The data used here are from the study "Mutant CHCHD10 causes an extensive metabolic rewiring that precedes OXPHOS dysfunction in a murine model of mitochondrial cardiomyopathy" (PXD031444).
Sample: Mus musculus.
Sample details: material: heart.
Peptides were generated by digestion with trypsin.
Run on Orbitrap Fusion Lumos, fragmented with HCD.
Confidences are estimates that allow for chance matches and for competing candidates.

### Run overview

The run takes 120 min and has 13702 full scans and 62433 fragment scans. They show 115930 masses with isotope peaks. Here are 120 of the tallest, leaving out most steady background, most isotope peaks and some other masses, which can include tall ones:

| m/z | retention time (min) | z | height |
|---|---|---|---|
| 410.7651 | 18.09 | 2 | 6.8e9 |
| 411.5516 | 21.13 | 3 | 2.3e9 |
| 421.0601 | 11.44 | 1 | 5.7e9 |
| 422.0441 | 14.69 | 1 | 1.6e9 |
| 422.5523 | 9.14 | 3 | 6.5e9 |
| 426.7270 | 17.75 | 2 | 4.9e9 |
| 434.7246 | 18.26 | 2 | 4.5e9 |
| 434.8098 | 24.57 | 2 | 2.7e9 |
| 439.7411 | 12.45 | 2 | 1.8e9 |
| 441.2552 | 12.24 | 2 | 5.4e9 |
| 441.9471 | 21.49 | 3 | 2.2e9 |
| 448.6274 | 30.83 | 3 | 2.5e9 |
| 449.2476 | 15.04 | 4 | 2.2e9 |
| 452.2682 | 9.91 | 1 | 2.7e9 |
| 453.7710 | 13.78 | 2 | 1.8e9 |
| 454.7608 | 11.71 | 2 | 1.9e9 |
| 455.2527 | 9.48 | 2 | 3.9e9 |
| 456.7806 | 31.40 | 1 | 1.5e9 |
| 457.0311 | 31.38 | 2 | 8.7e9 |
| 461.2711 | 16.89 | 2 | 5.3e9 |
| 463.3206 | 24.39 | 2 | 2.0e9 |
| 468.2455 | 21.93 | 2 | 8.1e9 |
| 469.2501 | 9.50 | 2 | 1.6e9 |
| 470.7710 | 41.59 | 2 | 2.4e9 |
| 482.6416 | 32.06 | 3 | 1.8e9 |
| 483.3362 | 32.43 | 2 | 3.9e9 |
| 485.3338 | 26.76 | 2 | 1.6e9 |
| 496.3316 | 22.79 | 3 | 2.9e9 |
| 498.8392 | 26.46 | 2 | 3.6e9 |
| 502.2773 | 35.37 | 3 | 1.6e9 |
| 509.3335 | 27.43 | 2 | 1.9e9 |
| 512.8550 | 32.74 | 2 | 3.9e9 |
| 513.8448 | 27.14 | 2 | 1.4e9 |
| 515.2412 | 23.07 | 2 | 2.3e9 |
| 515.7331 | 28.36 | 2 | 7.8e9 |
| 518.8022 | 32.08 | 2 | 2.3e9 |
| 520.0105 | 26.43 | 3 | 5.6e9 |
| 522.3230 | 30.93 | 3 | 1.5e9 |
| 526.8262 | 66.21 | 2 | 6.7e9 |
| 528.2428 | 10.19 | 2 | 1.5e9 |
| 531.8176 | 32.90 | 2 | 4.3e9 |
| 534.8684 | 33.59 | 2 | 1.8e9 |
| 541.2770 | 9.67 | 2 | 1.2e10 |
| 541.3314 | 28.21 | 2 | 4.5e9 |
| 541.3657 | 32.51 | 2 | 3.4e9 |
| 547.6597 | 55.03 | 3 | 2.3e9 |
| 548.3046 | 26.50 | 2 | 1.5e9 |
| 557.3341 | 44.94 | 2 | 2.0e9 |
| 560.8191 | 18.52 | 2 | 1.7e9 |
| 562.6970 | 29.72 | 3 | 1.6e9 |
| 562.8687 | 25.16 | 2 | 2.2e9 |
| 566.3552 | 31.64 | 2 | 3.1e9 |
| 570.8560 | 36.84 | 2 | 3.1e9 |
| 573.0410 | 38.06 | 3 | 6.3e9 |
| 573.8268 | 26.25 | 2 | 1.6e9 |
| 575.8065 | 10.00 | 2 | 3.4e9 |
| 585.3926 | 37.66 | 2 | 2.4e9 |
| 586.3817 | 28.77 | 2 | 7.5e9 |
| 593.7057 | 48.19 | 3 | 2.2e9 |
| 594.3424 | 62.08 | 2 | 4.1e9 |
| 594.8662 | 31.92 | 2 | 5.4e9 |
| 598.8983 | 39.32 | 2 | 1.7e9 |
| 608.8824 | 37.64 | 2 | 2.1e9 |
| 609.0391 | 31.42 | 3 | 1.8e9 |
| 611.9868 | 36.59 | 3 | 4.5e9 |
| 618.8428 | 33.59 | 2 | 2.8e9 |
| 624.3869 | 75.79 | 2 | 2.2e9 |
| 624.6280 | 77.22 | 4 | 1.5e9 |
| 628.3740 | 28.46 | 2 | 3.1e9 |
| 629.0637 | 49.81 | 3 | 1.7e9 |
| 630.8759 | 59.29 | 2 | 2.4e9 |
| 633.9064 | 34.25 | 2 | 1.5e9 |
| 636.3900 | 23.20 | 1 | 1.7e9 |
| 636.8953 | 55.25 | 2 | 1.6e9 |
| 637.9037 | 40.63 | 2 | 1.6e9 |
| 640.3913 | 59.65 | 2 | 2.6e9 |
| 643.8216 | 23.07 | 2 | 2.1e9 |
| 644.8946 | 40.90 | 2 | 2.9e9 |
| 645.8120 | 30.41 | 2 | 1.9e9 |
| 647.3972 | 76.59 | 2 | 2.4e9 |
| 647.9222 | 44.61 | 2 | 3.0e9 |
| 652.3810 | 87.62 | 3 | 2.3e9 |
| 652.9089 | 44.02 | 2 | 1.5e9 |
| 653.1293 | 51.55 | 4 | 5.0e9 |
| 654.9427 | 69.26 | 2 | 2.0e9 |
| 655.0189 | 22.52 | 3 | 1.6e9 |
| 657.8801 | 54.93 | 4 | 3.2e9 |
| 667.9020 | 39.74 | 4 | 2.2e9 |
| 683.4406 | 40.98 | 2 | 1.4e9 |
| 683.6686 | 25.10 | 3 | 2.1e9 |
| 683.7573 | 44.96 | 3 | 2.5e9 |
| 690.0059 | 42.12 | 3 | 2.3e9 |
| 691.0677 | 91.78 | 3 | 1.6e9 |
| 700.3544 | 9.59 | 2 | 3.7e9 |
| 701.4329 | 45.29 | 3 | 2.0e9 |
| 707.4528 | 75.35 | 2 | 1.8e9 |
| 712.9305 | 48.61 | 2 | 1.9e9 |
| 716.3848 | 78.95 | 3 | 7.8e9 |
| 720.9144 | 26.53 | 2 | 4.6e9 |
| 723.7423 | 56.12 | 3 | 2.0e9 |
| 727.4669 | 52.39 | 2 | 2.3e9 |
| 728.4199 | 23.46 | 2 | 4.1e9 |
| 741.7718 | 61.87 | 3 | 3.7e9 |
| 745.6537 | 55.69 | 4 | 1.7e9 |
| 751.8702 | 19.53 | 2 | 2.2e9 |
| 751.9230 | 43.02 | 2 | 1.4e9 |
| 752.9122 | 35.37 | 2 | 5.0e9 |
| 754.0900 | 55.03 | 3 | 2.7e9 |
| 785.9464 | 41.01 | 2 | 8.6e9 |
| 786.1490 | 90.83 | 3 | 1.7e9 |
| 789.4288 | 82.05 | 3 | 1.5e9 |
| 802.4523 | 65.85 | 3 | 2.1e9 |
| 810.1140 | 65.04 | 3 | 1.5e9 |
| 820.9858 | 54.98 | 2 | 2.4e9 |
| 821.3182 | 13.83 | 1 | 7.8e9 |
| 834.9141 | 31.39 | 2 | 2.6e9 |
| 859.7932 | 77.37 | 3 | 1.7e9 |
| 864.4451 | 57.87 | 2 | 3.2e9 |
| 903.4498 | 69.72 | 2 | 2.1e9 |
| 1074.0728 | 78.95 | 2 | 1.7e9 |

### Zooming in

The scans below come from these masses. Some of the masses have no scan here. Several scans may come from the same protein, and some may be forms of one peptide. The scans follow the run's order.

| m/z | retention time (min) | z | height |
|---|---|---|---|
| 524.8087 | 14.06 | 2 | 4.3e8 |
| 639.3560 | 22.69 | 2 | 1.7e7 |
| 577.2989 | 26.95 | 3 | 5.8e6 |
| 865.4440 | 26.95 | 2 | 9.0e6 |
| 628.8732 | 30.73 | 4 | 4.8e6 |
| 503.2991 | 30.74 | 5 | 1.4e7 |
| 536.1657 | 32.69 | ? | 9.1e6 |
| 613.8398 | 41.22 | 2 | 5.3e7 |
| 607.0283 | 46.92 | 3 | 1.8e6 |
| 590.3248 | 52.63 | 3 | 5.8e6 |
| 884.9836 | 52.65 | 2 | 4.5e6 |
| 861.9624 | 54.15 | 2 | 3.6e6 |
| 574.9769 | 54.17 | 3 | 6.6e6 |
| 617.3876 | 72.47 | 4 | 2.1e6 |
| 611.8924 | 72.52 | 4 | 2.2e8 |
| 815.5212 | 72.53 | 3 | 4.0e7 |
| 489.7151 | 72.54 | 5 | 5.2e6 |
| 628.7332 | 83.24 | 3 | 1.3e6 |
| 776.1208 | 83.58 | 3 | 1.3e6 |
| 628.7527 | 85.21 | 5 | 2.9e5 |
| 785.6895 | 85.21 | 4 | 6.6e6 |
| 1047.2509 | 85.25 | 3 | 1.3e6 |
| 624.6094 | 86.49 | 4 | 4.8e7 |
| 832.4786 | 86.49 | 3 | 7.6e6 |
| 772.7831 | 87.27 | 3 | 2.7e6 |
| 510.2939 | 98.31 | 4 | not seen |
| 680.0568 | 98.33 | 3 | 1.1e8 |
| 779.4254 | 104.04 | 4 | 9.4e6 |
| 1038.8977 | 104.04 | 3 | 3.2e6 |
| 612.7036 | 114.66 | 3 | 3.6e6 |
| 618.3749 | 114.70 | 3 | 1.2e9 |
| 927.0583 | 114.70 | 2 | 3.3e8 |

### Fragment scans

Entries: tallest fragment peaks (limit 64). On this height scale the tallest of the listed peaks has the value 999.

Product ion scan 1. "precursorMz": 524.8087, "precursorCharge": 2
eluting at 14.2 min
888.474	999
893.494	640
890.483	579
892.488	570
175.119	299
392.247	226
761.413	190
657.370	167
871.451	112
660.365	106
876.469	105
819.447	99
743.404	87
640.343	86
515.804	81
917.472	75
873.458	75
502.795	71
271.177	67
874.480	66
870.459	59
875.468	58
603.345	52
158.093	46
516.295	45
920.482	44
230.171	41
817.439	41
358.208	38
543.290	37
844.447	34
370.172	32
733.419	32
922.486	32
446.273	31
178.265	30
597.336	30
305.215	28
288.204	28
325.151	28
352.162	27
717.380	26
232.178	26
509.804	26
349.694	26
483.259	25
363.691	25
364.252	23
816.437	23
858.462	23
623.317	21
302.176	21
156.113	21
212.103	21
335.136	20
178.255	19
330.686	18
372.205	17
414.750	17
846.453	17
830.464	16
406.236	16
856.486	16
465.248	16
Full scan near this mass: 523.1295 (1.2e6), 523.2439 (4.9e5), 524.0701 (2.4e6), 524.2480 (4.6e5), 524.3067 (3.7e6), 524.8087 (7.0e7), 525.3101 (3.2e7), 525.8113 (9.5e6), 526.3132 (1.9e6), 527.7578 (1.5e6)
Best hit: (+304.21)-SPNGTIR
Match confidence: 99%
Source protein: Isocitrate dehydrogenase [NADP], mitochondrial (Idh2, P54071) (or a close relative)
Explained peaks: 175.119 is y1 | 392.247 is b1 | 761.413 is b5 | 657.370 is y6 | 660.365 is b4 | 743.404 is b5-18 | 640.343 is y6-17 | 515.804 is p-18^2+ | 271.177 is y2-17 | 603.345 is b3 | 158.093 is y1-17 | 516.295 is p-17^2+ | 543.290 is y5-17 | 370.172 is int PNGT | 733.419 is a5 | 446.273 is y4 | 305.215 is whole tag | 288.204 is y2 | 483.259 is int PNGTI | 364.252 is a1 | 856.486 is b6-18

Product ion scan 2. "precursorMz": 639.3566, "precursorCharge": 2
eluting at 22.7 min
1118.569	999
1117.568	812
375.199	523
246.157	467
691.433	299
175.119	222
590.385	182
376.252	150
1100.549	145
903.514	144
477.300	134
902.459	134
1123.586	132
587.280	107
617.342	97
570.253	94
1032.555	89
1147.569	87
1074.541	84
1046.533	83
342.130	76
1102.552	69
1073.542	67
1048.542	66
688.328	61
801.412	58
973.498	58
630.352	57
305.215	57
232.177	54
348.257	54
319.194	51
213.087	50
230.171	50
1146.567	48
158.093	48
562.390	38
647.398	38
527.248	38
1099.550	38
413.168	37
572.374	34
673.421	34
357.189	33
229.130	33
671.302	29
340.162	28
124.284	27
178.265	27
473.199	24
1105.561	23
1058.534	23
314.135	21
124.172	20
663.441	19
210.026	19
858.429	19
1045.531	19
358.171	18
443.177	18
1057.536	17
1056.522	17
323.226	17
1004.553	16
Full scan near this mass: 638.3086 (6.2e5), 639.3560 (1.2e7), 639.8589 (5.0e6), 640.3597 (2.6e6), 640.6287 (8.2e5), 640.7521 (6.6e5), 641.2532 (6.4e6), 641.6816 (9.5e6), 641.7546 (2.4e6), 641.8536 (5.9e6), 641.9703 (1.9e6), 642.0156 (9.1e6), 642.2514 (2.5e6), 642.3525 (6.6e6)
Best hit: (+304.21)-ATITPDEAR
Match confidence: 99%
Source protein: Isocitrate dehydrogenase [NADP], mitochondrial (Idh2, P54071)
Explained peaks: 375.199 is y3 | 246.157 is y2 | 691.433 is b4 | 175.119 is y1 | 590.385 is b3 | 376.252 is b1 | 903.514 is b6 | 477.300 is b2 | 902.459 is y8 | 587.280 is y5 | 570.253 is y5-17 | 1032.555 is b7 | 342.130 is int PDE | 688.328 is y6 | 801.412 is y7 | 630.352 is p-18^2+ | 305.215 is whole tag | 348.257 is a1 | 213.087 is int PD | 158.093 is y1-17 | 562.390 is a3 | 413.168 is int PDEA | 572.374 is b3-18 | 673.421 is b4-18 | 357.189 is y3-18 | 229.130 is y2-17 | 671.302 is y6-17 | 473.199 is y4-17 | 314.135 is int TPD | 663.441 is a4 | 358.171 is y3-17 | 443.177 is int TPDE

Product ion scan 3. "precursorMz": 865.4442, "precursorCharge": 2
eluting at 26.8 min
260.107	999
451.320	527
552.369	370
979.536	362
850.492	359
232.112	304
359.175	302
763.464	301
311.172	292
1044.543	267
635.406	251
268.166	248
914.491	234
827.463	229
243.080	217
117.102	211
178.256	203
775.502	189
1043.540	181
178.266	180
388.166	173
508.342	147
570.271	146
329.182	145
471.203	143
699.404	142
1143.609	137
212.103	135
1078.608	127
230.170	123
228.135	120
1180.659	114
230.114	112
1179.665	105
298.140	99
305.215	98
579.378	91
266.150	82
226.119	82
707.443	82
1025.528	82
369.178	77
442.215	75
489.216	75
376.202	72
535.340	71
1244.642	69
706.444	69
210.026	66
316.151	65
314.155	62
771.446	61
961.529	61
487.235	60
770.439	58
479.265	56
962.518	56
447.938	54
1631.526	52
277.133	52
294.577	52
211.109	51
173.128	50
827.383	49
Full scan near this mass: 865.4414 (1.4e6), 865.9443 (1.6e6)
Best hit: VC(+57.02)VQTVESGAM(+15.99)TK(+304.21)
Match confidence: 99%
Source protein: Isocitrate dehydrogenase [NADP], mitochondrial (Idh2, P54071)
Explained peaks: 260.107 is b2 | 451.320 is y1 | 552.369 is y2 | 979.536 is y7-64 | 850.492 is y6-64 | 232.112 is a2 | 359.175 is b3 | 763.464 is y5-64 | 311.172 is int VQT-18 | 635.406 is y3-64 | 914.491 is y6 | 827.463 is y5 | 1043.540 is y7 | 388.166 is int C(+57.02)VQ | 570.271 is b5-18 | 329.182 is int VQT | 699.404 is y3 | 1078.608 is y8-64 | 298.140 is int VES-18 | 305.215 is whole tag | 1025.528 is y7-18 | 489.216 is int C(+57.02)VQT | 535.340 is y2-17 | 706.444 is y4-64 | 316.151 is int VES | 487.235 is b4 | 770.439 is y4

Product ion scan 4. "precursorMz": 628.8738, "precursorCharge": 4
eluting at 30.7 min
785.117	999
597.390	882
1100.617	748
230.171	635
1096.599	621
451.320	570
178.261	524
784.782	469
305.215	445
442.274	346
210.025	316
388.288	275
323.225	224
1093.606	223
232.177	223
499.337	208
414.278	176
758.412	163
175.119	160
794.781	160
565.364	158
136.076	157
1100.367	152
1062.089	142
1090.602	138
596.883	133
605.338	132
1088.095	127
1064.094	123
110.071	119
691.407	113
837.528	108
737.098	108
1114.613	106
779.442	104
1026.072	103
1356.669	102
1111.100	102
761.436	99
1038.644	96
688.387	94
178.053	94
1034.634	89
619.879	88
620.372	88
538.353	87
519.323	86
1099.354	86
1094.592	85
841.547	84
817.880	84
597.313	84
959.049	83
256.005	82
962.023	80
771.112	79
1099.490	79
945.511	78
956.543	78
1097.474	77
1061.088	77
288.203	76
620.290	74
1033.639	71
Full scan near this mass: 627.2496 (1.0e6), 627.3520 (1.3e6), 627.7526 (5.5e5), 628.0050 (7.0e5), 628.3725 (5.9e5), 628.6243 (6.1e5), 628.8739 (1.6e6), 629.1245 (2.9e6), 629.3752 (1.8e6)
Best hit: (+304.21)-HYK(+304.21)TDFDK(+304.21)NK(+304.21)
Match confidence: 99%
Source protein: Isocitrate dehydrogenase [NADP], mitochondrial (Idh2, P54071)
Explained peaks: 451.320 is y1 | 305.215 is whole tag | 442.274 is b1 | 499.337 is y3^2+ | 414.278 is a1 | 758.412 is b7^2+ | 565.364 is y2 | 136.076 is Imm-Y | 605.338 is b2 | 110.071 is Imm-H | 519.323 is b3^2+

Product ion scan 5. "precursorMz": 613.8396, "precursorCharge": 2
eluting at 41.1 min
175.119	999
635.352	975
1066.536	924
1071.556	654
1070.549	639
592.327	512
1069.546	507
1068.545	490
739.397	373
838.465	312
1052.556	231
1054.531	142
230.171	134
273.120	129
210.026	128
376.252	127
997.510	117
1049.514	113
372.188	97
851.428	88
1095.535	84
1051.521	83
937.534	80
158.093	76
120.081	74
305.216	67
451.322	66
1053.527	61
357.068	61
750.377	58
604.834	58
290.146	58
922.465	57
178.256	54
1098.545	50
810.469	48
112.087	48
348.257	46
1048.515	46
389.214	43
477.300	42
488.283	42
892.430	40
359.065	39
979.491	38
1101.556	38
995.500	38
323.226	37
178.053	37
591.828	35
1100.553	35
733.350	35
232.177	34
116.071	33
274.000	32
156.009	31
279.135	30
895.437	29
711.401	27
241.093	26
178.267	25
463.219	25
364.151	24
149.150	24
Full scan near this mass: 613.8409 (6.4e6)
Best hit: (+304.21)-ATDFVVDR
Match confidence: 99%
Source protein: Isocitrate dehydrogenase [NADP], mitochondrial (Idh2, P54071)
Explained peaks: 175.119 is y1 | 635.352 is y5 | 592.327 is b3 | 739.397 is b4 | 838.465 is b5 | 1052.556 is b7 | 273.120 is y2-17 | 376.252 is b1 | 372.188 is y3-17 | 851.428 is y7 | 937.534 is b6 | 158.093 is y1-17 | 120.081 is Imm-F | 305.216 is whole tag | 750.377 is y6 | 604.834 is p-18^2+ | 290.146 is y2 | 810.469 is a5 | 112.087 is Imm-R-17 | 348.257 is a1 | 389.214 is y3 | 477.300 is b2 | 488.283 is y4 | 733.350 is y6-17 | 711.401 is a4 | 463.219 is int TDFV | 364.151 is int TDF

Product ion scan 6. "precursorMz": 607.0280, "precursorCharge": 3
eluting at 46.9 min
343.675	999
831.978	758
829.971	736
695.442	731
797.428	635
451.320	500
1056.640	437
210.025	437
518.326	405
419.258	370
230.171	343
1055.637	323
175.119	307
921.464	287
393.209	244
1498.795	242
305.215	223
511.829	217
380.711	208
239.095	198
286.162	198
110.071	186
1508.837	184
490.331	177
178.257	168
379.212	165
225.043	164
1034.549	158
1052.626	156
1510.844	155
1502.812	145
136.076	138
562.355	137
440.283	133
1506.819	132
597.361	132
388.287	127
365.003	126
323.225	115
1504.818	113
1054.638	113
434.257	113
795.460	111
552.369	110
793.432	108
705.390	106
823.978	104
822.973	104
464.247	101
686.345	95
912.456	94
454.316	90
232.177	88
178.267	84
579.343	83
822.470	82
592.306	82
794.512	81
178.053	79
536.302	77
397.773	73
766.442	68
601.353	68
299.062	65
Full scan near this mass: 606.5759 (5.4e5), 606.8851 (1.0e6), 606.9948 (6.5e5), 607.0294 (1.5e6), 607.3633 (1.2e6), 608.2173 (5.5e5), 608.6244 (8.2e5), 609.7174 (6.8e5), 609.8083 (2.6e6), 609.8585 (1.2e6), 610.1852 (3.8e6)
Best hit: (+304.21)-GK(+304.21)LDGNQD(-18.01)LIR
Match confidence: 40%
Source protein: Isocitrate dehydrogenase [NADP], mitochondrial (Idh2, P54071), if the peptide is right
Explained peaks: 797.428 is y7 | 175.119 is y1 | 305.215 is whole tag | 511.829 is b4^2+ | 597.361 is b6^2+ | 912.456 is y8 | 454.316 is b3^2+ | 397.773 is b2^2+ | 766.442 is b9^2+ | 601.353 is p-17^3+

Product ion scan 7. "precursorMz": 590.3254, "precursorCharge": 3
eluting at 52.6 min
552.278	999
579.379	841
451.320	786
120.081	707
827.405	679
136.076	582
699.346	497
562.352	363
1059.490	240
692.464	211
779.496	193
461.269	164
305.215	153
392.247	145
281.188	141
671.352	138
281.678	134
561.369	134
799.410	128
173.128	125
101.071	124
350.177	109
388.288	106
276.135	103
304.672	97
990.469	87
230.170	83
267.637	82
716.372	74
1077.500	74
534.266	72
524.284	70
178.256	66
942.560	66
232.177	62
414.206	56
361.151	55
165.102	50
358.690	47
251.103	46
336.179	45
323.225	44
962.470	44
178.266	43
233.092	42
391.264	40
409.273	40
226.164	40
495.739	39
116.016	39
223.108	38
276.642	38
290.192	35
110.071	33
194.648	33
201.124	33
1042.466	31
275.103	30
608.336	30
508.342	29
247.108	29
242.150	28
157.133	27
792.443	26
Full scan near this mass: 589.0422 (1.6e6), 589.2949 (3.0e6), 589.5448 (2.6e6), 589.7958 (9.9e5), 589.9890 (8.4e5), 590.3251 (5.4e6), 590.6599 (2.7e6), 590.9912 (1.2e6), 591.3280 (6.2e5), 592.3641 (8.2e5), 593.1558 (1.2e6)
Best hit: (+304.21)-SC(+57.02)FQYSIQK(+304.21)
Match confidence: 99%
Source protein: Isocitrate dehydrogenase [NADP], mitochondrial (Idh2, P54071)
Explained peaks: 552.278 is b2 | 579.379 is y2 | 451.320 is y1 | 120.081 is Imm-F | 827.405 is b4 | 136.076 is Imm-Y | 699.346 is b3 | 562.352 is y2-17 | 1059.490 is b6-18 | 692.464 is y3 | 779.496 is y4 | 305.215 is whole tag | 392.247 is b1 | 671.352 is a3 | 281.678 is y2-17^2+ | 561.369 is y2-18 | 799.410 is a4 | 173.128 is int SI-28 | 101.071 is Imm-Q | 276.135 is int FQ | 990.469 is b5 | 1077.500 is b6 | 534.266 is b2-18 | 524.284 is a2 | 942.560 is y5 | 251.103 is int YS | 962.470 is a5 | 233.092 is int YS-18 | 226.164 is y1^2+ | 223.108 is int YS-28 | 290.192 is y2^2+ | 201.124 is int SI | 242.150 is int IQ

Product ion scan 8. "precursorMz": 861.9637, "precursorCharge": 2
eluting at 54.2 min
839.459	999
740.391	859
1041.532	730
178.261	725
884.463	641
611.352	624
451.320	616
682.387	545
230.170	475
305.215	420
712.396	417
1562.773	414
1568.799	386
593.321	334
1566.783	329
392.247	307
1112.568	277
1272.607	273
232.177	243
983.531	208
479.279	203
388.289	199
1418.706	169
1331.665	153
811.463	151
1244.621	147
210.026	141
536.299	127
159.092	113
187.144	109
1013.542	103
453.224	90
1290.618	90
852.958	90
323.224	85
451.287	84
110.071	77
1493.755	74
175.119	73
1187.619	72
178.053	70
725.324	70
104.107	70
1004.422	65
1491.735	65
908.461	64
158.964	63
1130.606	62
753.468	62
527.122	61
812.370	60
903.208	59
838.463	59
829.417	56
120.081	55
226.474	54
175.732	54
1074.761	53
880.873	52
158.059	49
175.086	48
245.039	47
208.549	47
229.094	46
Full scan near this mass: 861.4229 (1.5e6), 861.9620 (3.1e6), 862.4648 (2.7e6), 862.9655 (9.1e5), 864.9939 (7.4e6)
Best hit: (+304.21)-SSGGFVW(+15.99)AC(+57.02)K(+304.21)
Match confidence: 90%
Source protein: Isocitrate dehydrogenase [NADP], mitochondrial (Idh2, P54071)
Explained peaks: 839.459 is b6 | 740.391 is b5 | 1041.532 is b7 | 884.463 is y4 | 611.352 is y2 | 451.320 is y1 | 682.387 is y3 | 305.215 is whole tag | 712.396 is a5 | 593.321 is b4 | 392.247 is b1 | 1112.568 is b8 | 1272.607 is b9 | 983.531 is y5 | 479.279 is b2 | 1331.665 is y9 | 811.463 is a6 | 536.299 is b3 | 159.092 is Imm-W | 1013.542 is a7 | 852.958 is p-18^2+ | 451.287 is a2 | 1187.619 is y7 | 1130.606 is y6 | 120.081 is Imm-F

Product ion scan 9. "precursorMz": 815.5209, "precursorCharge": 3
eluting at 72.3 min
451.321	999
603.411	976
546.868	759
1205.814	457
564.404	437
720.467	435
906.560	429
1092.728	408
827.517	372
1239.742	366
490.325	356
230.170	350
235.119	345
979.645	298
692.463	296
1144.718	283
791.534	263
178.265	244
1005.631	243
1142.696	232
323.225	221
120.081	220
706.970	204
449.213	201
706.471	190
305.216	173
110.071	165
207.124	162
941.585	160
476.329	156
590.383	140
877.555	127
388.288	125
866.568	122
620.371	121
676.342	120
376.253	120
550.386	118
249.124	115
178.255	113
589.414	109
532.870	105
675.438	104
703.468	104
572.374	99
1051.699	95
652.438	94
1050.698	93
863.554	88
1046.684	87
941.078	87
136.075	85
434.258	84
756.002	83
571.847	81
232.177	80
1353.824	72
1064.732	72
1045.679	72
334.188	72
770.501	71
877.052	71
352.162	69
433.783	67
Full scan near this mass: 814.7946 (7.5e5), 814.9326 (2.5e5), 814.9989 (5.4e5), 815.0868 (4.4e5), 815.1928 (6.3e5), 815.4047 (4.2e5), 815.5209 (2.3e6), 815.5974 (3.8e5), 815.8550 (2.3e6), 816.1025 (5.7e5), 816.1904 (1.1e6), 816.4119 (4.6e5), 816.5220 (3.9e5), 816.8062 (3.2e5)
Best hit: (+304.21)-EK(+304.21)LILPHVDVQLK(+304.21)
Match confidence: 99%
Source protein: Isocitrate dehydrogenase [NADP], mitochondrial (Idh2, P54071)
Explained peaks: 451.321 is y1 | 603.411 is b5^2+ | 546.868 is b4^2+ | 1205.814 is b5 | 564.404 is y2 | 720.467 is b7^2+ | 906.560 is y5 | 1092.728 is b4 | 827.517 is b9^2+ | 1239.742 is y8 | 490.325 is b3^2+ | 235.119 is int PH | 979.645 is b3 | 692.463 is y3 | 791.534 is y4 | 1005.631 is y6 | 1142.696 is y7 | 449.213 is int PHVD | 305.216 is whole tag | 110.071 is Imm-H | 207.124 is int PH-28 | 941.585 is b11^2+ M+1 | 877.555 is b10^2+ M+1 | 866.568 is b2 | 620.371 is y8^2+ | 676.342 is int PHVDVQ | 675.438 is y3-17 | 941.078 is b11^2+ | 434.258 is b1 | 571.847 is y7^2+ | 1064.732 is a4 | 334.188 is int PHV | 877.052 is b10^2+ | 352.162 is int HVD | 433.783 is b2^2+

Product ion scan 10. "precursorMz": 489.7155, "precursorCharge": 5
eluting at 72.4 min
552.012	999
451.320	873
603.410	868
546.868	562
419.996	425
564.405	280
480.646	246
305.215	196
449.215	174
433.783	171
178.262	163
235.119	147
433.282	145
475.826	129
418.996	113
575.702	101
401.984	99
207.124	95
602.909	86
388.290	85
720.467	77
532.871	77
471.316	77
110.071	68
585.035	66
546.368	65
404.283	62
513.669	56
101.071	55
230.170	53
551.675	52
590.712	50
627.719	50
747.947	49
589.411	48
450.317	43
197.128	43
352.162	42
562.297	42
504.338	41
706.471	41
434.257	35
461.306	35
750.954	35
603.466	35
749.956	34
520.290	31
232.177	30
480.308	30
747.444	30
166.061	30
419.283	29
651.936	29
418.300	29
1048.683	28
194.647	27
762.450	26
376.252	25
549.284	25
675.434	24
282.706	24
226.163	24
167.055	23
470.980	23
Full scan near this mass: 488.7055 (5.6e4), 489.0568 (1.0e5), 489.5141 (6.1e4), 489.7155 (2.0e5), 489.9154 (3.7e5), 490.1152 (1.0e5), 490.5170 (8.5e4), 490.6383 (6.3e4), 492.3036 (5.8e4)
The same neutral mass as scan 9, at another charge and at about the same time. Recurring here: scan 9's b1, b2^2+, b4^2+, b5^2+, b7^2+, y1 and y2.
Best hit: (+304.21)-EK(+304.21)LILPHVDVQLK(+304.21)
Match confidence: 99%
Source protein: Isocitrate dehydrogenase [NADP], mitochondrial (Idh2, P54071)
Explained peaks: 552.012 is b9^3+ | 451.320 is y1 | 603.410 is b5^2+ | 546.868 is b4^2+ | 564.405 is y2 | 480.646 is b7^3+ | 305.215 is whole tag | 449.215 is int PHVD | 433.783 is b2^2+ | 235.119 is int PH | 207.124 is int PH-28 | 720.467 is b7^2+ | 110.071 is Imm-H | 585.035 is b10^3+ | 513.669 is b8^3+ | 101.071 is Imm-Q | 627.719 is b11^3+ | 352.162 is int HVD | 434.257 is b1 | 651.936 is b6^2+ | 675.434 is y3-17 | 282.706 is y2^2+ | 226.163 is y1^2+

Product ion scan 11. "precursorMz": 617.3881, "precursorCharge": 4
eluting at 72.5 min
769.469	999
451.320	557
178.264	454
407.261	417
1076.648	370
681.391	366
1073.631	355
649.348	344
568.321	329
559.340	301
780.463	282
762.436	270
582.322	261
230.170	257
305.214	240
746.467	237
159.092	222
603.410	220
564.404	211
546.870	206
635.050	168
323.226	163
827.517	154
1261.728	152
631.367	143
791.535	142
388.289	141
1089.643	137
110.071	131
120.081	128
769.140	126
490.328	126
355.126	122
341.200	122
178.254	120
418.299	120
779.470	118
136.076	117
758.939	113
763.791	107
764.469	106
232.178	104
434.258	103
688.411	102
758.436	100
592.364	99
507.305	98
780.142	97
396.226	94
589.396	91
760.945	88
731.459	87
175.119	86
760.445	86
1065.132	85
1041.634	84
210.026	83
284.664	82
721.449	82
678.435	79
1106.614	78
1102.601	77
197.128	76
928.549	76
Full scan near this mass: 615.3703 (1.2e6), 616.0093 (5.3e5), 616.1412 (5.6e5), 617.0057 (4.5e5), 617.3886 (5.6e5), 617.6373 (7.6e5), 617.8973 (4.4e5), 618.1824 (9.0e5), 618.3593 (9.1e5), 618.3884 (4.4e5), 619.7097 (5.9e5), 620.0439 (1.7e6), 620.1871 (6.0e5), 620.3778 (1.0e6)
Relative to scan 10, this peptide measures about 21.98 Da heavier. Recurring here: scan 10's b1, b4^2+, b5^2+, y1 and y2. Shifted by that mass, divided by the ion's charge: that scan's b9^3+ to 559.340, b10^3+ to 592.364, b11^3+ to 635.050.
Best hit: (+304.21)-EK(+304.21)LILPHVDVQLK(+304.21) with a sodium ion in place of a proton (+21.982 Da); the site is not settled
Match confidence: 90%
Source protein: Isocitrate dehydrogenase [NADP], mitochondrial (Idh2, P54071)
Explained peaks: 451.320 is y1 | 559.340 is b9^3+ | 305.214 is whole tag | 603.410 is b5^2+ | 564.404 is y2 | 546.870 is b4^2+ | 635.050 is b11^3+ | 1261.728 is y8 | 631.367 is y8^2+ | 791.535 is y4 | 110.071 is Imm-H | 490.328 is b3^2+ | 434.258 is b1 | 592.364 is b10^3+ | 678.435 is y12^3+ | 928.549 is y5

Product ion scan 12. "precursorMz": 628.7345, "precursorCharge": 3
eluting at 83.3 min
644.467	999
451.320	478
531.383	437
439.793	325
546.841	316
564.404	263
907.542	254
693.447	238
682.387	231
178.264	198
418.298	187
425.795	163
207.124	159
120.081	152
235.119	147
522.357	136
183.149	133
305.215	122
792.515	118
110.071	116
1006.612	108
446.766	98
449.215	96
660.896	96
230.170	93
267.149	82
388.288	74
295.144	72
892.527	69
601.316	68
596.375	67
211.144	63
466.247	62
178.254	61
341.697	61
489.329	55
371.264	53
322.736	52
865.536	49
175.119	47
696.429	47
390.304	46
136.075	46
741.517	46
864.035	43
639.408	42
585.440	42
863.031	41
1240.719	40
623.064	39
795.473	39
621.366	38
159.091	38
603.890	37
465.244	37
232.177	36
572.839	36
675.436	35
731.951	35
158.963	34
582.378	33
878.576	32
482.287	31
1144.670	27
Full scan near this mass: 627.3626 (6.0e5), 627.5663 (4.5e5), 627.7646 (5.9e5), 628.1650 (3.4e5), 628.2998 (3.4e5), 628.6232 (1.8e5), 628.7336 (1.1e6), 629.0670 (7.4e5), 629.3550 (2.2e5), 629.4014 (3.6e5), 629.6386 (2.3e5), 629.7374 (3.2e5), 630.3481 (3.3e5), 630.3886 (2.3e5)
Against scan 9, this peptide measures about 560.36 Da lighter. Shared peaks include scan 9's y1 and y2. Moved by the same mass, divided by the ion's charge: scan 9's b11^2+ to 660.896 (b9^2+ here).
Best hit: (+304.21)-LILPHVDVQ(+0.98)LK(+304.21)
Match confidence: 99%
Source protein: Isocitrate dehydrogenase [NADP], mitochondrial (Idh2, P54071)
Explained peaks: 644.467 is b3 | 451.320 is y1 | 531.383 is b2 | 439.793 is b5^2+ | 546.841 is b7^2+ | 564.404 is y2 | 907.542 is y5 | 693.447 is y3 | 418.298 is b1 | 207.124 is int PH-28 | 235.119 is int PH | 183.149 is int LP-28 | 305.215 is whole tag | 792.515 is y4 | 110.071 is Imm-H | 1006.612 is y6 | 449.215 is int PHVD | 660.896 is b9^2+ | 596.375 is b8^2+ | 211.144 is int LP | 489.329 is b6^2+ | 390.304 is a1 | 741.517 is b4 | 1240.719 is y8 | 675.436 is y3-18 | 878.576 is b5

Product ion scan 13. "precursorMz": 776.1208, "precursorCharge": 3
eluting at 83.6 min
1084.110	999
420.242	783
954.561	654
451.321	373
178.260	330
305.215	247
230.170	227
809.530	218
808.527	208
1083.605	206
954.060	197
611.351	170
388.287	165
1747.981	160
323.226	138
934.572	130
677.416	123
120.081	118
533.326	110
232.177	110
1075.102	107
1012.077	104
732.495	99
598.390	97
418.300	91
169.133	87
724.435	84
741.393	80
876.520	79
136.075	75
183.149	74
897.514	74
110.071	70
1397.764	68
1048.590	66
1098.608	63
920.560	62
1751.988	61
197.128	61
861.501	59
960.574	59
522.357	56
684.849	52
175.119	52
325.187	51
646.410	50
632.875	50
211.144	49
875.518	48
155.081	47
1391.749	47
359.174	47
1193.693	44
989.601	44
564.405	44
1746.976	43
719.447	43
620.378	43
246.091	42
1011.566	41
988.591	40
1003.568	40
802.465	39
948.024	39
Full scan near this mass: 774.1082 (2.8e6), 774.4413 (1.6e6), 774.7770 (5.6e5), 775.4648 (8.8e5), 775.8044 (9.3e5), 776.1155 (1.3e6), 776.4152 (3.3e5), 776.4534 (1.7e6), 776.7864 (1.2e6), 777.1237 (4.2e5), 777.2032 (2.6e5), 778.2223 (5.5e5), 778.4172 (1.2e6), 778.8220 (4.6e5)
Best hit: (+304.21)-N(+0.98)ILGGTVFREPIIC(+57.02)K(+304.21)
Match confidence: 99%
Source protein: Isocitrate dehydrogenase [NADP], mitochondrial (Idh2, P54071)
Explained peaks: 420.242 is b1 | 451.321 is y1 | 305.215 is whole tag | 954.060 is y14^2+ | 611.351 is y2 | 934.572 is y5 | 120.081 is Imm-F | 533.326 is b2 | 724.435 is y3 | 897.514 is y13^2+ | 861.501 is b6 | 960.574 is b7 | 646.410 is b3

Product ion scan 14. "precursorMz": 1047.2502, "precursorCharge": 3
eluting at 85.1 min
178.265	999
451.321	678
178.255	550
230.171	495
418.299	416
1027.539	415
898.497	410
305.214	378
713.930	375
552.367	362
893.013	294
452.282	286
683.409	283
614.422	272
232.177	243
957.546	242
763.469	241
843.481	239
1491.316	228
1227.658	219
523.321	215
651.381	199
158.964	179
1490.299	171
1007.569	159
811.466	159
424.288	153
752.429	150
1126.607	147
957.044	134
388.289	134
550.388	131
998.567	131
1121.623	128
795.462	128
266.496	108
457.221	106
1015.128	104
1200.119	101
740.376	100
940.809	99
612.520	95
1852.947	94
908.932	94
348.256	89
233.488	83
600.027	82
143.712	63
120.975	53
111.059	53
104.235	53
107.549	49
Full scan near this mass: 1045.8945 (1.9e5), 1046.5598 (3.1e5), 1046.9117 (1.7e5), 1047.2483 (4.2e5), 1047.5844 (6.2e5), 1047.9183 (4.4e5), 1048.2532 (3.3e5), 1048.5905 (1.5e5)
Best hit: (+304.21)-FAQTLEK(+304.21)VC(+57.02)VQTVESGAMTK(+304.21)
Match confidence: 99%
Source protein: Isocitrate dehydrogenase [NADP], mitochondrial (Idh2, P54071)
Explained peaks: 451.321 is y1 | 1027.539 is y7 | 898.497 is y6 | 305.214 is whole tag | 713.930 is b7^2+ | 552.367 is y2 | 893.013 is b10^2+ | 452.282 is b1 | 683.409 is y3 | 957.546 is b11^2+ M+1 | 763.469 is b8^2+ | 843.481 is b9^2+ | 1227.658 is y9 | 523.321 is b2 | 651.381 is b3 | 1007.569 is b12^2+ | 811.466 is y5 | 424.288 is a1 | 752.429 is b4 | 1126.607 is y8 | 957.044 is b11^2+ | 998.567 is b12-18^2+ | 1121.623 is b14^2+

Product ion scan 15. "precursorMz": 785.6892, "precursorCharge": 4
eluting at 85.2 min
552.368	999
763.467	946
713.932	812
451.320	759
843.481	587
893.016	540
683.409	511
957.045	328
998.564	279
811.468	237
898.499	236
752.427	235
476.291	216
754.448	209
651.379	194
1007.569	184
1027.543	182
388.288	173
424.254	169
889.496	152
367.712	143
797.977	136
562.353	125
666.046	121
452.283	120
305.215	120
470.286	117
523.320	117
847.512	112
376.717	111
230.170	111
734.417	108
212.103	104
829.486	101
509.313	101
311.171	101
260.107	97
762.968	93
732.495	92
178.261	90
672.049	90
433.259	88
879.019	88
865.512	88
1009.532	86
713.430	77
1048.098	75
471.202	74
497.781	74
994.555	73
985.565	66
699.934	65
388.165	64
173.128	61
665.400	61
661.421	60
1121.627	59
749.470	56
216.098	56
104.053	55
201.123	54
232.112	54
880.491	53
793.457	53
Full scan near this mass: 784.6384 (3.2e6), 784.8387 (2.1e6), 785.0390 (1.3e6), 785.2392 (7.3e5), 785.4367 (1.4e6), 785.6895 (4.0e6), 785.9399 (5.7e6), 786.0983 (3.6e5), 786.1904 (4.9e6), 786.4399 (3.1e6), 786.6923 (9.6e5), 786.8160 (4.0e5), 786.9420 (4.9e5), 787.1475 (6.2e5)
The same neutral mass as scan 14, in a different charge state and at about the same time. Recurring here: scan 14's b12^2+, b14^2+, y1, y2, y3, y5, y6 and y7.
Best hit: (+304.21)-FAQTLEK(+304.21)VC(+57.02)VQTVESGAMTK(+304.21)
Match confidence: 99%
Source protein: Isocitrate dehydrogenase [NADP], mitochondrial (Idh2, P54071)
Explained peaks: 552.368 is y2 | 763.467 is b8^2+ | 713.932 is b7^2+ | 451.320 is y1 | 843.481 is b9^2+ | 893.016 is b10^2+ | 683.409 is y3 | 957.045 is b11^2+ | 998.564 is b12-18^2+ | 811.468 is y5 | 898.499 is y6 | 752.427 is b4 | 754.448 is y4 | 651.379 is b3 | 1007.569 is b12^2+ | 1027.543 is y7 | 562.353 is int EK(+304.21) | 452.283 is b1 | 305.215 is whole tag | 523.320 is b2 | 734.417 is b4-18 | 260.107 is int VC(+57.02) | 865.512 is b5 | 1009.532 is y7-18 | 1048.098 is b13-18^2+ | 994.555 is b6 | 388.165 is int C(+57.02)VQ | 173.128 is int TV-28 | 665.400 is y3-18 | 661.421 is int EK(+304.21)V | 1121.627 is b14^2+ | 216.098 is int SGA | 104.053 is Imm-M | 201.123 is int TV | 232.112 is int VC(+57.02)-28 | 880.491 is y6-18 | 793.457 is y5-18

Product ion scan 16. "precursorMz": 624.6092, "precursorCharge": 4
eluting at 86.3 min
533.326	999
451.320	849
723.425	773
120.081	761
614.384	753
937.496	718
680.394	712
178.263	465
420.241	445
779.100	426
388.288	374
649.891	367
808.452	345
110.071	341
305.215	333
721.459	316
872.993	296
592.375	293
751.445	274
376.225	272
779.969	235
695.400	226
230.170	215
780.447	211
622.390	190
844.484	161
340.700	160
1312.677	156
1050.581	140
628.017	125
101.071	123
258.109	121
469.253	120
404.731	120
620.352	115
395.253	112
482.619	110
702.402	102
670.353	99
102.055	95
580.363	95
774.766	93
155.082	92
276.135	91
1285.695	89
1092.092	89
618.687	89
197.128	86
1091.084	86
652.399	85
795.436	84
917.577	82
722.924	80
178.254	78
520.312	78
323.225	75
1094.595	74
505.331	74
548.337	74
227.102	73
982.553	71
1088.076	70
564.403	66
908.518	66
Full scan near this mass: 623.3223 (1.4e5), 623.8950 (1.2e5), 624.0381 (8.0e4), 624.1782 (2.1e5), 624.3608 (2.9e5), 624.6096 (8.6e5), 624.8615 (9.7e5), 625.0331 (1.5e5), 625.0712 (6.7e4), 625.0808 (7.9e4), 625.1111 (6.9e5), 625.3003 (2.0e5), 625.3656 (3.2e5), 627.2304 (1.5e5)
Best hit: (+304.21)-DIFQEIFDK(+304.21)HYK(+304.21)
Match confidence: 99%
Source protein: Isocitrate dehydrogenase [NADP], mitochondrial (Idh2, P54071)
Explained peaks: 533.326 is b2 | 451.320 is y1 | 723.425 is y6^2+ | 120.081 is Imm-F | 614.384 is y2 | 937.496 is b5 | 680.394 is b3 | 420.241 is b1 | 649.891 is y5^2+ | 808.452 is b4 | 110.071 is Imm-H | 305.215 is whole tag | 872.993 is b9^2+ | 592.375 is y4^2+ | 751.445 is y3 | 376.225 is y3^2+ | 779.969 is y7^2+ | 695.400 is int FDK(+304.21) | 844.484 is y8^2+ | 1312.677 is b8 | 1050.581 is b6 | 628.017 is b10^3+ | 101.071 is Imm-Q | 258.109 is int QE | 620.352 is p-17^4+ | 395.253 is y4^3+ | 482.619 is y6^3+ | 102.055 is Imm-E | 276.135 is int FQ | 652.399 is a3 | 520.312 is y7^3+ | 505.331 is a2 | 548.337 is int DK(+304.21) | 908.518 is y9^2+

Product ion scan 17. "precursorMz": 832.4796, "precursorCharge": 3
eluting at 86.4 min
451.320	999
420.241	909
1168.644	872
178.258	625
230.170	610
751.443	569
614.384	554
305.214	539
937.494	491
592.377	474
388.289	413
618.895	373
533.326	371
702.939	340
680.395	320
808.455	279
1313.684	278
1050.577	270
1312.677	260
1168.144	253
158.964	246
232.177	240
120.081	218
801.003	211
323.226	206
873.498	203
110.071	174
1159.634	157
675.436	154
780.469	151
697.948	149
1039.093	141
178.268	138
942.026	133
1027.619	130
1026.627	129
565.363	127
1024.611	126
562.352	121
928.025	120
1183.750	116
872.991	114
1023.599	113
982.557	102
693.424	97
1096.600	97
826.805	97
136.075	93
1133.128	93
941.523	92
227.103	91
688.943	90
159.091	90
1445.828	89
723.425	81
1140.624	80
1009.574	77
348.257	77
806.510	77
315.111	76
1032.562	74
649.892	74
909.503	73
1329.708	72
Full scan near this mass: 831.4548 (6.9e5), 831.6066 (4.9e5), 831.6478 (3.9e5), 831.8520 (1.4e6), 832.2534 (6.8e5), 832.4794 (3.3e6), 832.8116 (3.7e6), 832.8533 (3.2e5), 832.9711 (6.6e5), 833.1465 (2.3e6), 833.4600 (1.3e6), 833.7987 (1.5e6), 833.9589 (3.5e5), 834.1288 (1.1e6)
Same neutral mass as scan 16, in a different charge state and at about the same time. Shared peaks include that scan's b8, b9^2+, y1, y2, y3, y4^2+, y5^2+ and y6^2+.
Best hit: (+304.21)-DIFQEIFDK(+304.21)HYK(+304.21)
Match confidence: 99%
Source protein: Isocitrate dehydrogenase [NADP], mitochondrial (Idh2, P54071)
Explained peaks: 451.320 is y1 | 420.241 is b1 | 751.443 is y3 | 614.384 is y2 | 305.214 is whole tag | 937.494 is b5 | 592.377 is y4^2+ | 533.326 is b2 | 680.395 is b3 | 808.455 is b4 | 1313.684 is b8 M+1 | 1050.577 is b6 | 1312.677 is b8 | 120.081 is Imm-F | 873.498 is b9^2+ M+1 | 110.071 is Imm-H | 942.026 is b10^2+ M+1 | 1183.750 is y4 | 872.991 is b9^2+ | 826.805 is p-17^3+ | 136.075 is Imm-Y | 941.523 is b10^2+ | 723.425 is y6^2+ | 1032.562 is b6-18 | 649.892 is y5^2+ | 909.503 is a5

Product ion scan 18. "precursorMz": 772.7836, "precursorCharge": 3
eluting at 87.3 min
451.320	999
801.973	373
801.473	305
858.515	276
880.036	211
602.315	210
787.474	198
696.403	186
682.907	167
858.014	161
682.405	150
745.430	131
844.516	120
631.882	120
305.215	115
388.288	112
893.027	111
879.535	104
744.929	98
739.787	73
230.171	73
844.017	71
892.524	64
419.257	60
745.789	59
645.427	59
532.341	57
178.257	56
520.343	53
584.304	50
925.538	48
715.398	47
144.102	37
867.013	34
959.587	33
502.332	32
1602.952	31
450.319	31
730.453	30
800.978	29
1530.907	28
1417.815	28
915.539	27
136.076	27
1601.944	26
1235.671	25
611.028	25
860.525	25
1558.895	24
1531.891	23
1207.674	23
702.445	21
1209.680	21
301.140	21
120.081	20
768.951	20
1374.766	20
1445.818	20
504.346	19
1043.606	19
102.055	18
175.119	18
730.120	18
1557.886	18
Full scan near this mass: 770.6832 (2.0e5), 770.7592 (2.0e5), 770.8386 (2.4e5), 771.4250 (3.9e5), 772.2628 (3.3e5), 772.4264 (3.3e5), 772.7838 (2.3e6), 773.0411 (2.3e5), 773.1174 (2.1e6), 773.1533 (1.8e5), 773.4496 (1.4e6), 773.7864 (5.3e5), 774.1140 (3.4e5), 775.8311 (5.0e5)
Best hit: (+304.21)-NILGGTVFREPIIC(+47.98)K(+304.21)
Match confidence: 90%
Source protein: Isocitrate dehydrogenase [NADP], mitochondrial (Idh2, P54071)
Explained peaks: 451.320 is y1 | 801.973 is b12^2+ M+1 | 801.473 is b12^2+ | 858.515 is b13^2+ M+1 | 602.315 is y2 | 696.403 is b10^2+ | 858.014 is b13^2+ | 745.430 is b11^2+ M+1 | 631.882 is b9^2+ | 305.215 is whole tag | 744.929 is b11^2+ | 419.257 is b1 | 645.427 is b3 | 532.341 is b2 | 584.304 is y2-18 | 925.538 is y5 | 715.398 is y3 | 959.587 is b7 | 1602.952 is b12 M+1 | 1601.944 is b12 | 860.525 is b6 | 702.445 is b4 | 120.081 is Imm-F | 1374.766 is b10-17 | 504.346 is a2 | 102.055 is Imm-E

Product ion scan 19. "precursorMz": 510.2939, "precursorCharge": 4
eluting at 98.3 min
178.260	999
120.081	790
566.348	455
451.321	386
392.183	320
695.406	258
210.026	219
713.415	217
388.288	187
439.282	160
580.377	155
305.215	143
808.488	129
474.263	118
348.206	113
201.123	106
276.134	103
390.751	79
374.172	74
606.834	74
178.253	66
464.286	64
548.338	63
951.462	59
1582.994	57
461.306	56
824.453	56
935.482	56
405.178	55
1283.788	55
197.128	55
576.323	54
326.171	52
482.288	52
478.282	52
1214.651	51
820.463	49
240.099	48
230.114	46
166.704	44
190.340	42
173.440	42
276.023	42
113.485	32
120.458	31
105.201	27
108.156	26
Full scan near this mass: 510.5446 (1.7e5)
Best hit: FK(+304.21)DIFQEIFDK(+304.21)
Match confidence: 99%
Source protein: Isocitrate dehydrogenase [NADP], mitochondrial (Idh2, P54071)
Explained peaks: 120.081 is Imm-F | 566.348 is y2 | 451.321 is y1 | 695.406 is b3 | 713.415 is y3 | 580.377 is b2 | 305.215 is whole tag | 808.488 is b4 | 348.206 is b3^2+ | 276.134 is int FQ | 606.834 is b7^2+ | 548.338 is y2-18 | 405.178 is int FQE | 478.282 is b5^2+

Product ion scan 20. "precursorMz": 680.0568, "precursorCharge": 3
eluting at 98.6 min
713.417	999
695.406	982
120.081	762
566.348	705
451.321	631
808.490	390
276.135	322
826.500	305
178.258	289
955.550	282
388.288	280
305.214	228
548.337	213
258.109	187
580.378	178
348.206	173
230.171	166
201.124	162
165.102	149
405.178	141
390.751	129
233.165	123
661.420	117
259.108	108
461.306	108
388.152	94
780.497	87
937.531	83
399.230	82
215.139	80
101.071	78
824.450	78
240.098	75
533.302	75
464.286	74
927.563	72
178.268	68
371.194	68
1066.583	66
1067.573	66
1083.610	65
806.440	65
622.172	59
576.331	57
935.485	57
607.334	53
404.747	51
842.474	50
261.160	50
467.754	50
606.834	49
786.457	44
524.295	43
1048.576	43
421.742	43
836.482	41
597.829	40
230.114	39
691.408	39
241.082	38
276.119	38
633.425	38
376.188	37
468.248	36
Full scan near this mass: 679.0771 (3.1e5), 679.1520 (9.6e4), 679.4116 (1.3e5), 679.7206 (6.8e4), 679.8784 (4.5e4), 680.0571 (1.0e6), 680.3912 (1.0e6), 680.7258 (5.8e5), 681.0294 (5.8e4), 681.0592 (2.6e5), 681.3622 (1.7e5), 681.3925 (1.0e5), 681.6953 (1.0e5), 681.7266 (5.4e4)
Same neutral mass as scan 19, in a different charge state and at about the same time. The peaks in common include that scan's b2, b3, b3^2+, b4, b7^2+, y1, y2 and y3.
Best hit: FK(+304.21)DIFQEIFDK(+304.21)
Match confidence: 99%
Source protein: Isocitrate dehydrogenase [NADP], mitochondrial (Idh2, P54071)
Explained peaks: 713.417 is y3 | 695.406 is b3 | 120.081 is Imm-F | 566.348 is y2 | 451.321 is y1 | 808.490 is b4 | 276.135 is int FQ | 826.500 is y4 | 955.550 is b5 | 305.214 is whole tag | 548.337 is y2-18 | 258.109 is int QE | 580.378 is b2 | 348.206 is b3^2+ | 405.178 is int FQE | 233.165 is int IF-28 | 661.420 is int K(+304.21)DI | 780.497 is a4 | 101.071 is Imm-Q | 240.098 is int QE-18 | 533.302 is b6-18^2+ | 927.563 is a5 | 371.194 is int QEI | 1066.583 is b6-17 | 1083.610 is b6 | 607.334 is b7^2+ M+1 | 404.747 is b4^2+ | 261.160 is int IF | 606.834 is b7^2+ | 597.829 is b7-18^2+ | 230.114 is int QE-28 | 376.188 is int DIF

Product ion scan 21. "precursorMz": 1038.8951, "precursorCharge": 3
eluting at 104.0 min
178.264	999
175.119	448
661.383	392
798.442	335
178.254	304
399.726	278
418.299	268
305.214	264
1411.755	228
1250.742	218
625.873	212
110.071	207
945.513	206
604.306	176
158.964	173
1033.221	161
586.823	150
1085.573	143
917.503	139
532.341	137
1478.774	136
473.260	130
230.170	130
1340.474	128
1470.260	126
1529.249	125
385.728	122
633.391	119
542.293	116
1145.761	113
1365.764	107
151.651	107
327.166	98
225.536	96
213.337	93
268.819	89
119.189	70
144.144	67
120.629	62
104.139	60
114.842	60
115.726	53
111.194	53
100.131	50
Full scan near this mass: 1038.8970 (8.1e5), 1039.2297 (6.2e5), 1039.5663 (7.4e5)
Best hit: (+304.21)-LNEHFLNTTDFLDTIK(+304.21)SNLDR
Match confidence: 99%
Source protein: Isocitrate dehydrogenase [NADP], mitochondrial (Idh2, P54071)
Explained peaks: 175.119 is y1 | 661.383 is b3 | 798.442 is b4 | 399.726 is b4^2+ | 418.299 is b1 | 305.214 is whole tag | 1250.742 is y8 | 625.873 is y8^2+ | 110.071 is Imm-H | 945.513 is b5 | 604.306 is y5 | 1033.221 is p-17^3+ | 586.823 is b7^2+ | 532.341 is b2 | 473.260 is b5^2+ | 633.391 is a3 | 1365.764 is y9

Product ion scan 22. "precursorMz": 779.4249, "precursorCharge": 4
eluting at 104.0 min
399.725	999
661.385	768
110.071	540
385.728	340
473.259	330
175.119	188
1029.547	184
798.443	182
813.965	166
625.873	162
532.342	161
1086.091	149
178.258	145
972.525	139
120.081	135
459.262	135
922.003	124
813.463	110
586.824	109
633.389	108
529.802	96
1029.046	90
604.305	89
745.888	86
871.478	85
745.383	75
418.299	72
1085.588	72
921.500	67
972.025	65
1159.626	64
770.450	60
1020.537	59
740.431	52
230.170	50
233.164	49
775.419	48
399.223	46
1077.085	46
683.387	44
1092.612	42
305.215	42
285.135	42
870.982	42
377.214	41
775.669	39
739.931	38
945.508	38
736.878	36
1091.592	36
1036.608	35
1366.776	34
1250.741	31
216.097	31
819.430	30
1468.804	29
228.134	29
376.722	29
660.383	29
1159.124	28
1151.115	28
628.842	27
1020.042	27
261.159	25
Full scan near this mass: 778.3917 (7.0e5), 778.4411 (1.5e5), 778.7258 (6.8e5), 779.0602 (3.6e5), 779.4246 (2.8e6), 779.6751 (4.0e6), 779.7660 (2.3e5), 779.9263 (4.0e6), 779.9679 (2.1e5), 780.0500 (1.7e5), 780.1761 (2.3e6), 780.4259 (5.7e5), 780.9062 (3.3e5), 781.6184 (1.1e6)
Same neutral mass as scan 21, at another charge and at about the same time. Shared peaks include that scan's b4^2+, b5, b5^2+, b7^2+, y1, y5, y8 and y8^2+.
Best hit: (+304.21)-LNEHFLNTTDFLDTIK(+304.21)SNLDR
Match confidence: 99%
Source protein: Isocitrate dehydrogenase [NADP], mitochondrial (Idh2, P54071)
Explained peaks: 399.725 is b4^2+ | 661.385 is b3 | 110.071 is Imm-H | 473.259 is b5^2+ | 175.119 is y1 | 1029.547 is y15^2+ M+1 | 798.443 is b4 | 813.965 is y11^2+ M+1 | 625.873 is y8^2+ | 532.342 is b2 | 1086.091 is y16^2+ M+1 | 972.525 is y14^2+ M+1 | 120.081 is Imm-F | 922.003 is y13^2+ M+1 | 813.463 is y11^2+ | 586.824 is b7^2+ | 633.389 is a3 | 529.802 is b6^2+ | 1029.046 is y15^2+ | 604.305 is y5 | 745.888 is b10^2+ M+1 | 871.478 is y12^2+ M+1 | 745.383 is b10^2+ | 418.299 is b1 | 1085.588 is y16^2+ | 921.500 is y13^2+ | 972.025 is y14^2+ | 1159.626 is y17^2+ M+1 | 770.450 is a4 | 1020.537 is y15-17^2+ | 740.431 is y10^2+ M+1 | 233.164 is int FL-28 | 683.387 is y9^2+ | 305.215 is whole tag | 285.135 is int HF | 870.982 is y12^2+ | 739.931 is y10^2+ | 945.508 is b5 | 736.878 is b10-17^2+ | 1036.608 is y6 | 1250.741 is y8 | 216.097 is int NT | 228.134 is int LN | 1159.124 is y17^2+ | 1020.042 is y15-18^2+ | 261.159 is int FL

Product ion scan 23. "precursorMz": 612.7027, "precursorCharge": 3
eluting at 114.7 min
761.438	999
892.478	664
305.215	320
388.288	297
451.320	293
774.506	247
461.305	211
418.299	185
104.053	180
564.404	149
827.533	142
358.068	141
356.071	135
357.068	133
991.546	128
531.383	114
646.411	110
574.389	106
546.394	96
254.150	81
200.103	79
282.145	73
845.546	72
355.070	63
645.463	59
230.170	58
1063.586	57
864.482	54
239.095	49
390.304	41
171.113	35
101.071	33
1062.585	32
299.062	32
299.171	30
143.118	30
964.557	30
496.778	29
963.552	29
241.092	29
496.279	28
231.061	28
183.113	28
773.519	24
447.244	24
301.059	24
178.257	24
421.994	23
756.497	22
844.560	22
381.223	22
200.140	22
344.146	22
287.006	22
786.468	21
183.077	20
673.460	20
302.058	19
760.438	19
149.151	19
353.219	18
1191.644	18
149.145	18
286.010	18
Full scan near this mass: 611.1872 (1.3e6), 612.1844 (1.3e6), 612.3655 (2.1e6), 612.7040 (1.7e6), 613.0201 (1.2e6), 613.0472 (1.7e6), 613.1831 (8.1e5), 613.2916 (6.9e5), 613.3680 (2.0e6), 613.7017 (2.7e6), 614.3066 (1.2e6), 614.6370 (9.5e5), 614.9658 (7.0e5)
Best hit: (+304.21)-LIDDMVAQ(-17.03)VLK(+304.21)
Match confidence: 75%
Source protein: Isocitrate dehydrogenase [NADP], mitochondrial (Idh2, P54071), if the peptide is right
Explained peaks: 761.438 is b4 | 892.478 is b5 | 305.215 is whole tag | 451.320 is y1 | 774.506 is y4 | 418.299 is b1 | 104.053 is Imm-M | 564.404 is y2 | 991.546 is b6 | 531.383 is b2 | 646.411 is b3 | 546.394 is y2-18 | 282.145 is int VAQ(-17.03) | 845.546 is y5 | 645.463 is y3-18 | 864.482 is a5 | 390.304 is a1 | 171.113 is int VA | 1062.585 is b7 | 143.118 is int VA-28 | 964.557 is a6 M+1 | 963.552 is a6 | 231.061 is int DD | 756.497 is y4-18 | 344.146 is int IDD | 183.077 is int AQ(-17.03)

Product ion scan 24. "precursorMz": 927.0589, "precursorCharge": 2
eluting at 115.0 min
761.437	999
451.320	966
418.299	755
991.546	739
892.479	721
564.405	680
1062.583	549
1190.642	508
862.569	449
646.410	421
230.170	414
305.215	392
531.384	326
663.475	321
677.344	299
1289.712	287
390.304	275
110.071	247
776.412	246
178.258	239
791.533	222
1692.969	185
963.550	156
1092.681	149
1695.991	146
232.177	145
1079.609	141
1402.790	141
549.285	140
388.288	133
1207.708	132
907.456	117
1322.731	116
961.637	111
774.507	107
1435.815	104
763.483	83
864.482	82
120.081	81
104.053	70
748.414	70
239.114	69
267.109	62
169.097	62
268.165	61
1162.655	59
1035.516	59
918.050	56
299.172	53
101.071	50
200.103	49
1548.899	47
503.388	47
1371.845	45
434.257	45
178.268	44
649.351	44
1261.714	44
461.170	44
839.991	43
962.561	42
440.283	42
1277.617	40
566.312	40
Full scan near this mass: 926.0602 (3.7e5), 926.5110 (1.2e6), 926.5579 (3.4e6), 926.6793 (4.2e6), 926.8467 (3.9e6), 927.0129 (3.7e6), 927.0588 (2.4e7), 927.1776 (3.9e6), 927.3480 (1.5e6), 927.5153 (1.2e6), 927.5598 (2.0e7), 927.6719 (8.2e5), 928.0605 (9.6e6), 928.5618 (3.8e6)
Best hit: (+304.21)-LIDDMVAQVLK(+304.21)
Match confidence: 99%
Source protein: Isocitrate dehydrogenase [NADP], mitochondrial (Idh2, P54071)
Explained peaks: 761.437 is b4 | 451.320 is y1 | 418.299 is b1 | 991.546 is b6 | 892.479 is b5 | 564.405 is y2 | 1062.583 is b7 | 1190.642 is b8 | 862.569 is y5 | 646.410 is b3 | 305.215 is whole tag | 531.384 is b2 | 663.475 is y3 | 1289.712 is b9 | 390.304 is a1 | 791.533 is y4 | 963.550 is a6 | 1092.681 is y7 | 1402.790 is b10 | 1207.708 is y8 | 1322.731 is y9 | 961.637 is y6 | 774.507 is y4-17 | 1435.815 is y10 | 864.482 is a5 | 104.053 is Imm-M | 1162.655 is a8 | 918.050 is p-18^2+ | 299.172 is int VAQ | 101.071 is Imm-Q | 200.103 is int AQ | 503.388 is a2 | 1261.714 is a9 | 461.170 is int DDMV

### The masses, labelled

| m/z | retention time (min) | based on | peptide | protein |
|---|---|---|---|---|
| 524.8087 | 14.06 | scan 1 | (+304.21)-SPNGTIR | Idh2 (or a close relative) |
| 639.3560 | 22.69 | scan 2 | (+304.21)-ATITPDEAR | Idh2 |
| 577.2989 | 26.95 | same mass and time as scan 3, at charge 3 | VC(+57.02)VQTVESGAM(+15.99)TK(+304.21) | Idh2 |
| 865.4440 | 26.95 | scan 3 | VC(+57.02)VQTVESGAM(+15.99)TK(+304.21) | Idh2 |
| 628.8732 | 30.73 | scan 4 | (+304.21)-HYK(+304.21)TDFDK(+304.21)NK(+304.21) | Idh2 |
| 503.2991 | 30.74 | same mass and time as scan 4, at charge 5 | (+304.21)-HYK(+304.21)TDFDK(+304.21)NK(+304.21) | Idh2 |
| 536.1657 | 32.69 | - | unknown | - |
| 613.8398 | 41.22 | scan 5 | (+304.21)-ATDFVVDR | Idh2 |
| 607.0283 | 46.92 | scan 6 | (+304.21)-GK(+304.21)LDGNQD(-18.01)LIR (only a guess) | Idh2, if the peptide is right |
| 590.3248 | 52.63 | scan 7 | (+304.21)-SC(+57.02)FQYSIQK(+304.21) | Idh2 |
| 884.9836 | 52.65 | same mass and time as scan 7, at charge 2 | (+304.21)-SC(+57.02)FQYSIQK(+304.21) | Idh2 |
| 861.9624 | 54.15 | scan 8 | (+304.21)-SSGGFVW(+15.99)AC(+57.02)K(+304.21) | Idh2 |
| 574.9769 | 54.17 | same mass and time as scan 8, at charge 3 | (+304.21)-SSGGFVW(+15.99)AC(+57.02)K(+304.21) | Idh2 |
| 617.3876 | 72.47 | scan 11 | (+304.21)-EK(+304.21)LILPHVDVQLK(+304.21) and a sodium ion in place of a proton (+21.982 Da), position not fixed by the fragments | Idh2 |
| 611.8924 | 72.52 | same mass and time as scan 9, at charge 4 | (+304.21)-EK(+304.21)LILPHVDVQLK(+304.21) | Idh2 |
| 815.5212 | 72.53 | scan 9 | (+304.21)-EK(+304.21)LILPHVDVQLK(+304.21) | Idh2 |
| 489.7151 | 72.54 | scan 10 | (+304.21)-EK(+304.21)LILPHVDVQLK(+304.21) | Idh2 |
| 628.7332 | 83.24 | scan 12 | (+304.21)-LILPHVDVQ(+0.98)LK(+304.21) | Idh2 |
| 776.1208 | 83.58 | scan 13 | (+304.21)-N(+0.98)ILGGTVFREPIIC(+57.02)K(+304.21) | Idh2 |
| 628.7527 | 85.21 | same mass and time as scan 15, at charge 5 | (+304.21)-FAQTLEK(+304.21)VC(+57.02)VQTVESGAMTK(+304.21) | Idh2 |
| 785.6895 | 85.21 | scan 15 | (+304.21)-FAQTLEK(+304.21)VC(+57.02)VQTVESGAMTK(+304.21) | Idh2 |
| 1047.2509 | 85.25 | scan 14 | (+304.21)-FAQTLEK(+304.21)VC(+57.02)VQTVESGAMTK(+304.21) | Idh2 |
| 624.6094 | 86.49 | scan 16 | (+304.21)-DIFQEIFDK(+304.21)HYK(+304.21) | Idh2 |
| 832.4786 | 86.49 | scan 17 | (+304.21)-DIFQEIFDK(+304.21)HYK(+304.21) | Idh2 |
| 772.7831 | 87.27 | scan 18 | (+304.21)-NILGGTVFREPIIC(+47.98)K(+304.21) | Idh2 |
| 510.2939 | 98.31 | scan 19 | FK(+304.21)DIFQEIFDK(+304.21) | Idh2 |
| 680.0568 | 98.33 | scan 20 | FK(+304.21)DIFQEIFDK(+304.21) | Idh2 |
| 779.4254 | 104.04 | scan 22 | (+304.21)-LNEHFLNTTDFLDTIK(+304.21)SNLDR | Idh2 |
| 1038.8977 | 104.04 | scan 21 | (+304.21)-LNEHFLNTTDFLDTIK(+304.21)SNLDR | Idh2 |
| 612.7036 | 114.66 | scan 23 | (+304.21)-LIDDMVAQ(-17.03)VLK(+304.21) (uncertain) | Idh2, if the peptide is right |
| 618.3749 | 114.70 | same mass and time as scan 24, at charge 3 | (+304.21)-LIDDMVAQVLK(+304.21) | Idh2 |
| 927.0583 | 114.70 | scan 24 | (+304.21)-LIDDMVAQVLK(+304.21) | Idh2 |

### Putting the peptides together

- Scans 1, 2, 3, 4, 5, 7, 8, 9, 10, 11, 12, 13, 14, 15, 16, 17, 18, 19, 20, 21, 22 and 24: 15 peptides of Isocitrate dehydrogenase [NADP], mitochondrial (Idh2, P54071). These scans cover residues 68-80, 114-122, 134-155, 181-188, 234-242, 262-282, 289-309, 394-413 and 427-447 of its 452 residues. 1 of the peptides could also come from a close relative. Scans 6 and 23 may belong here too.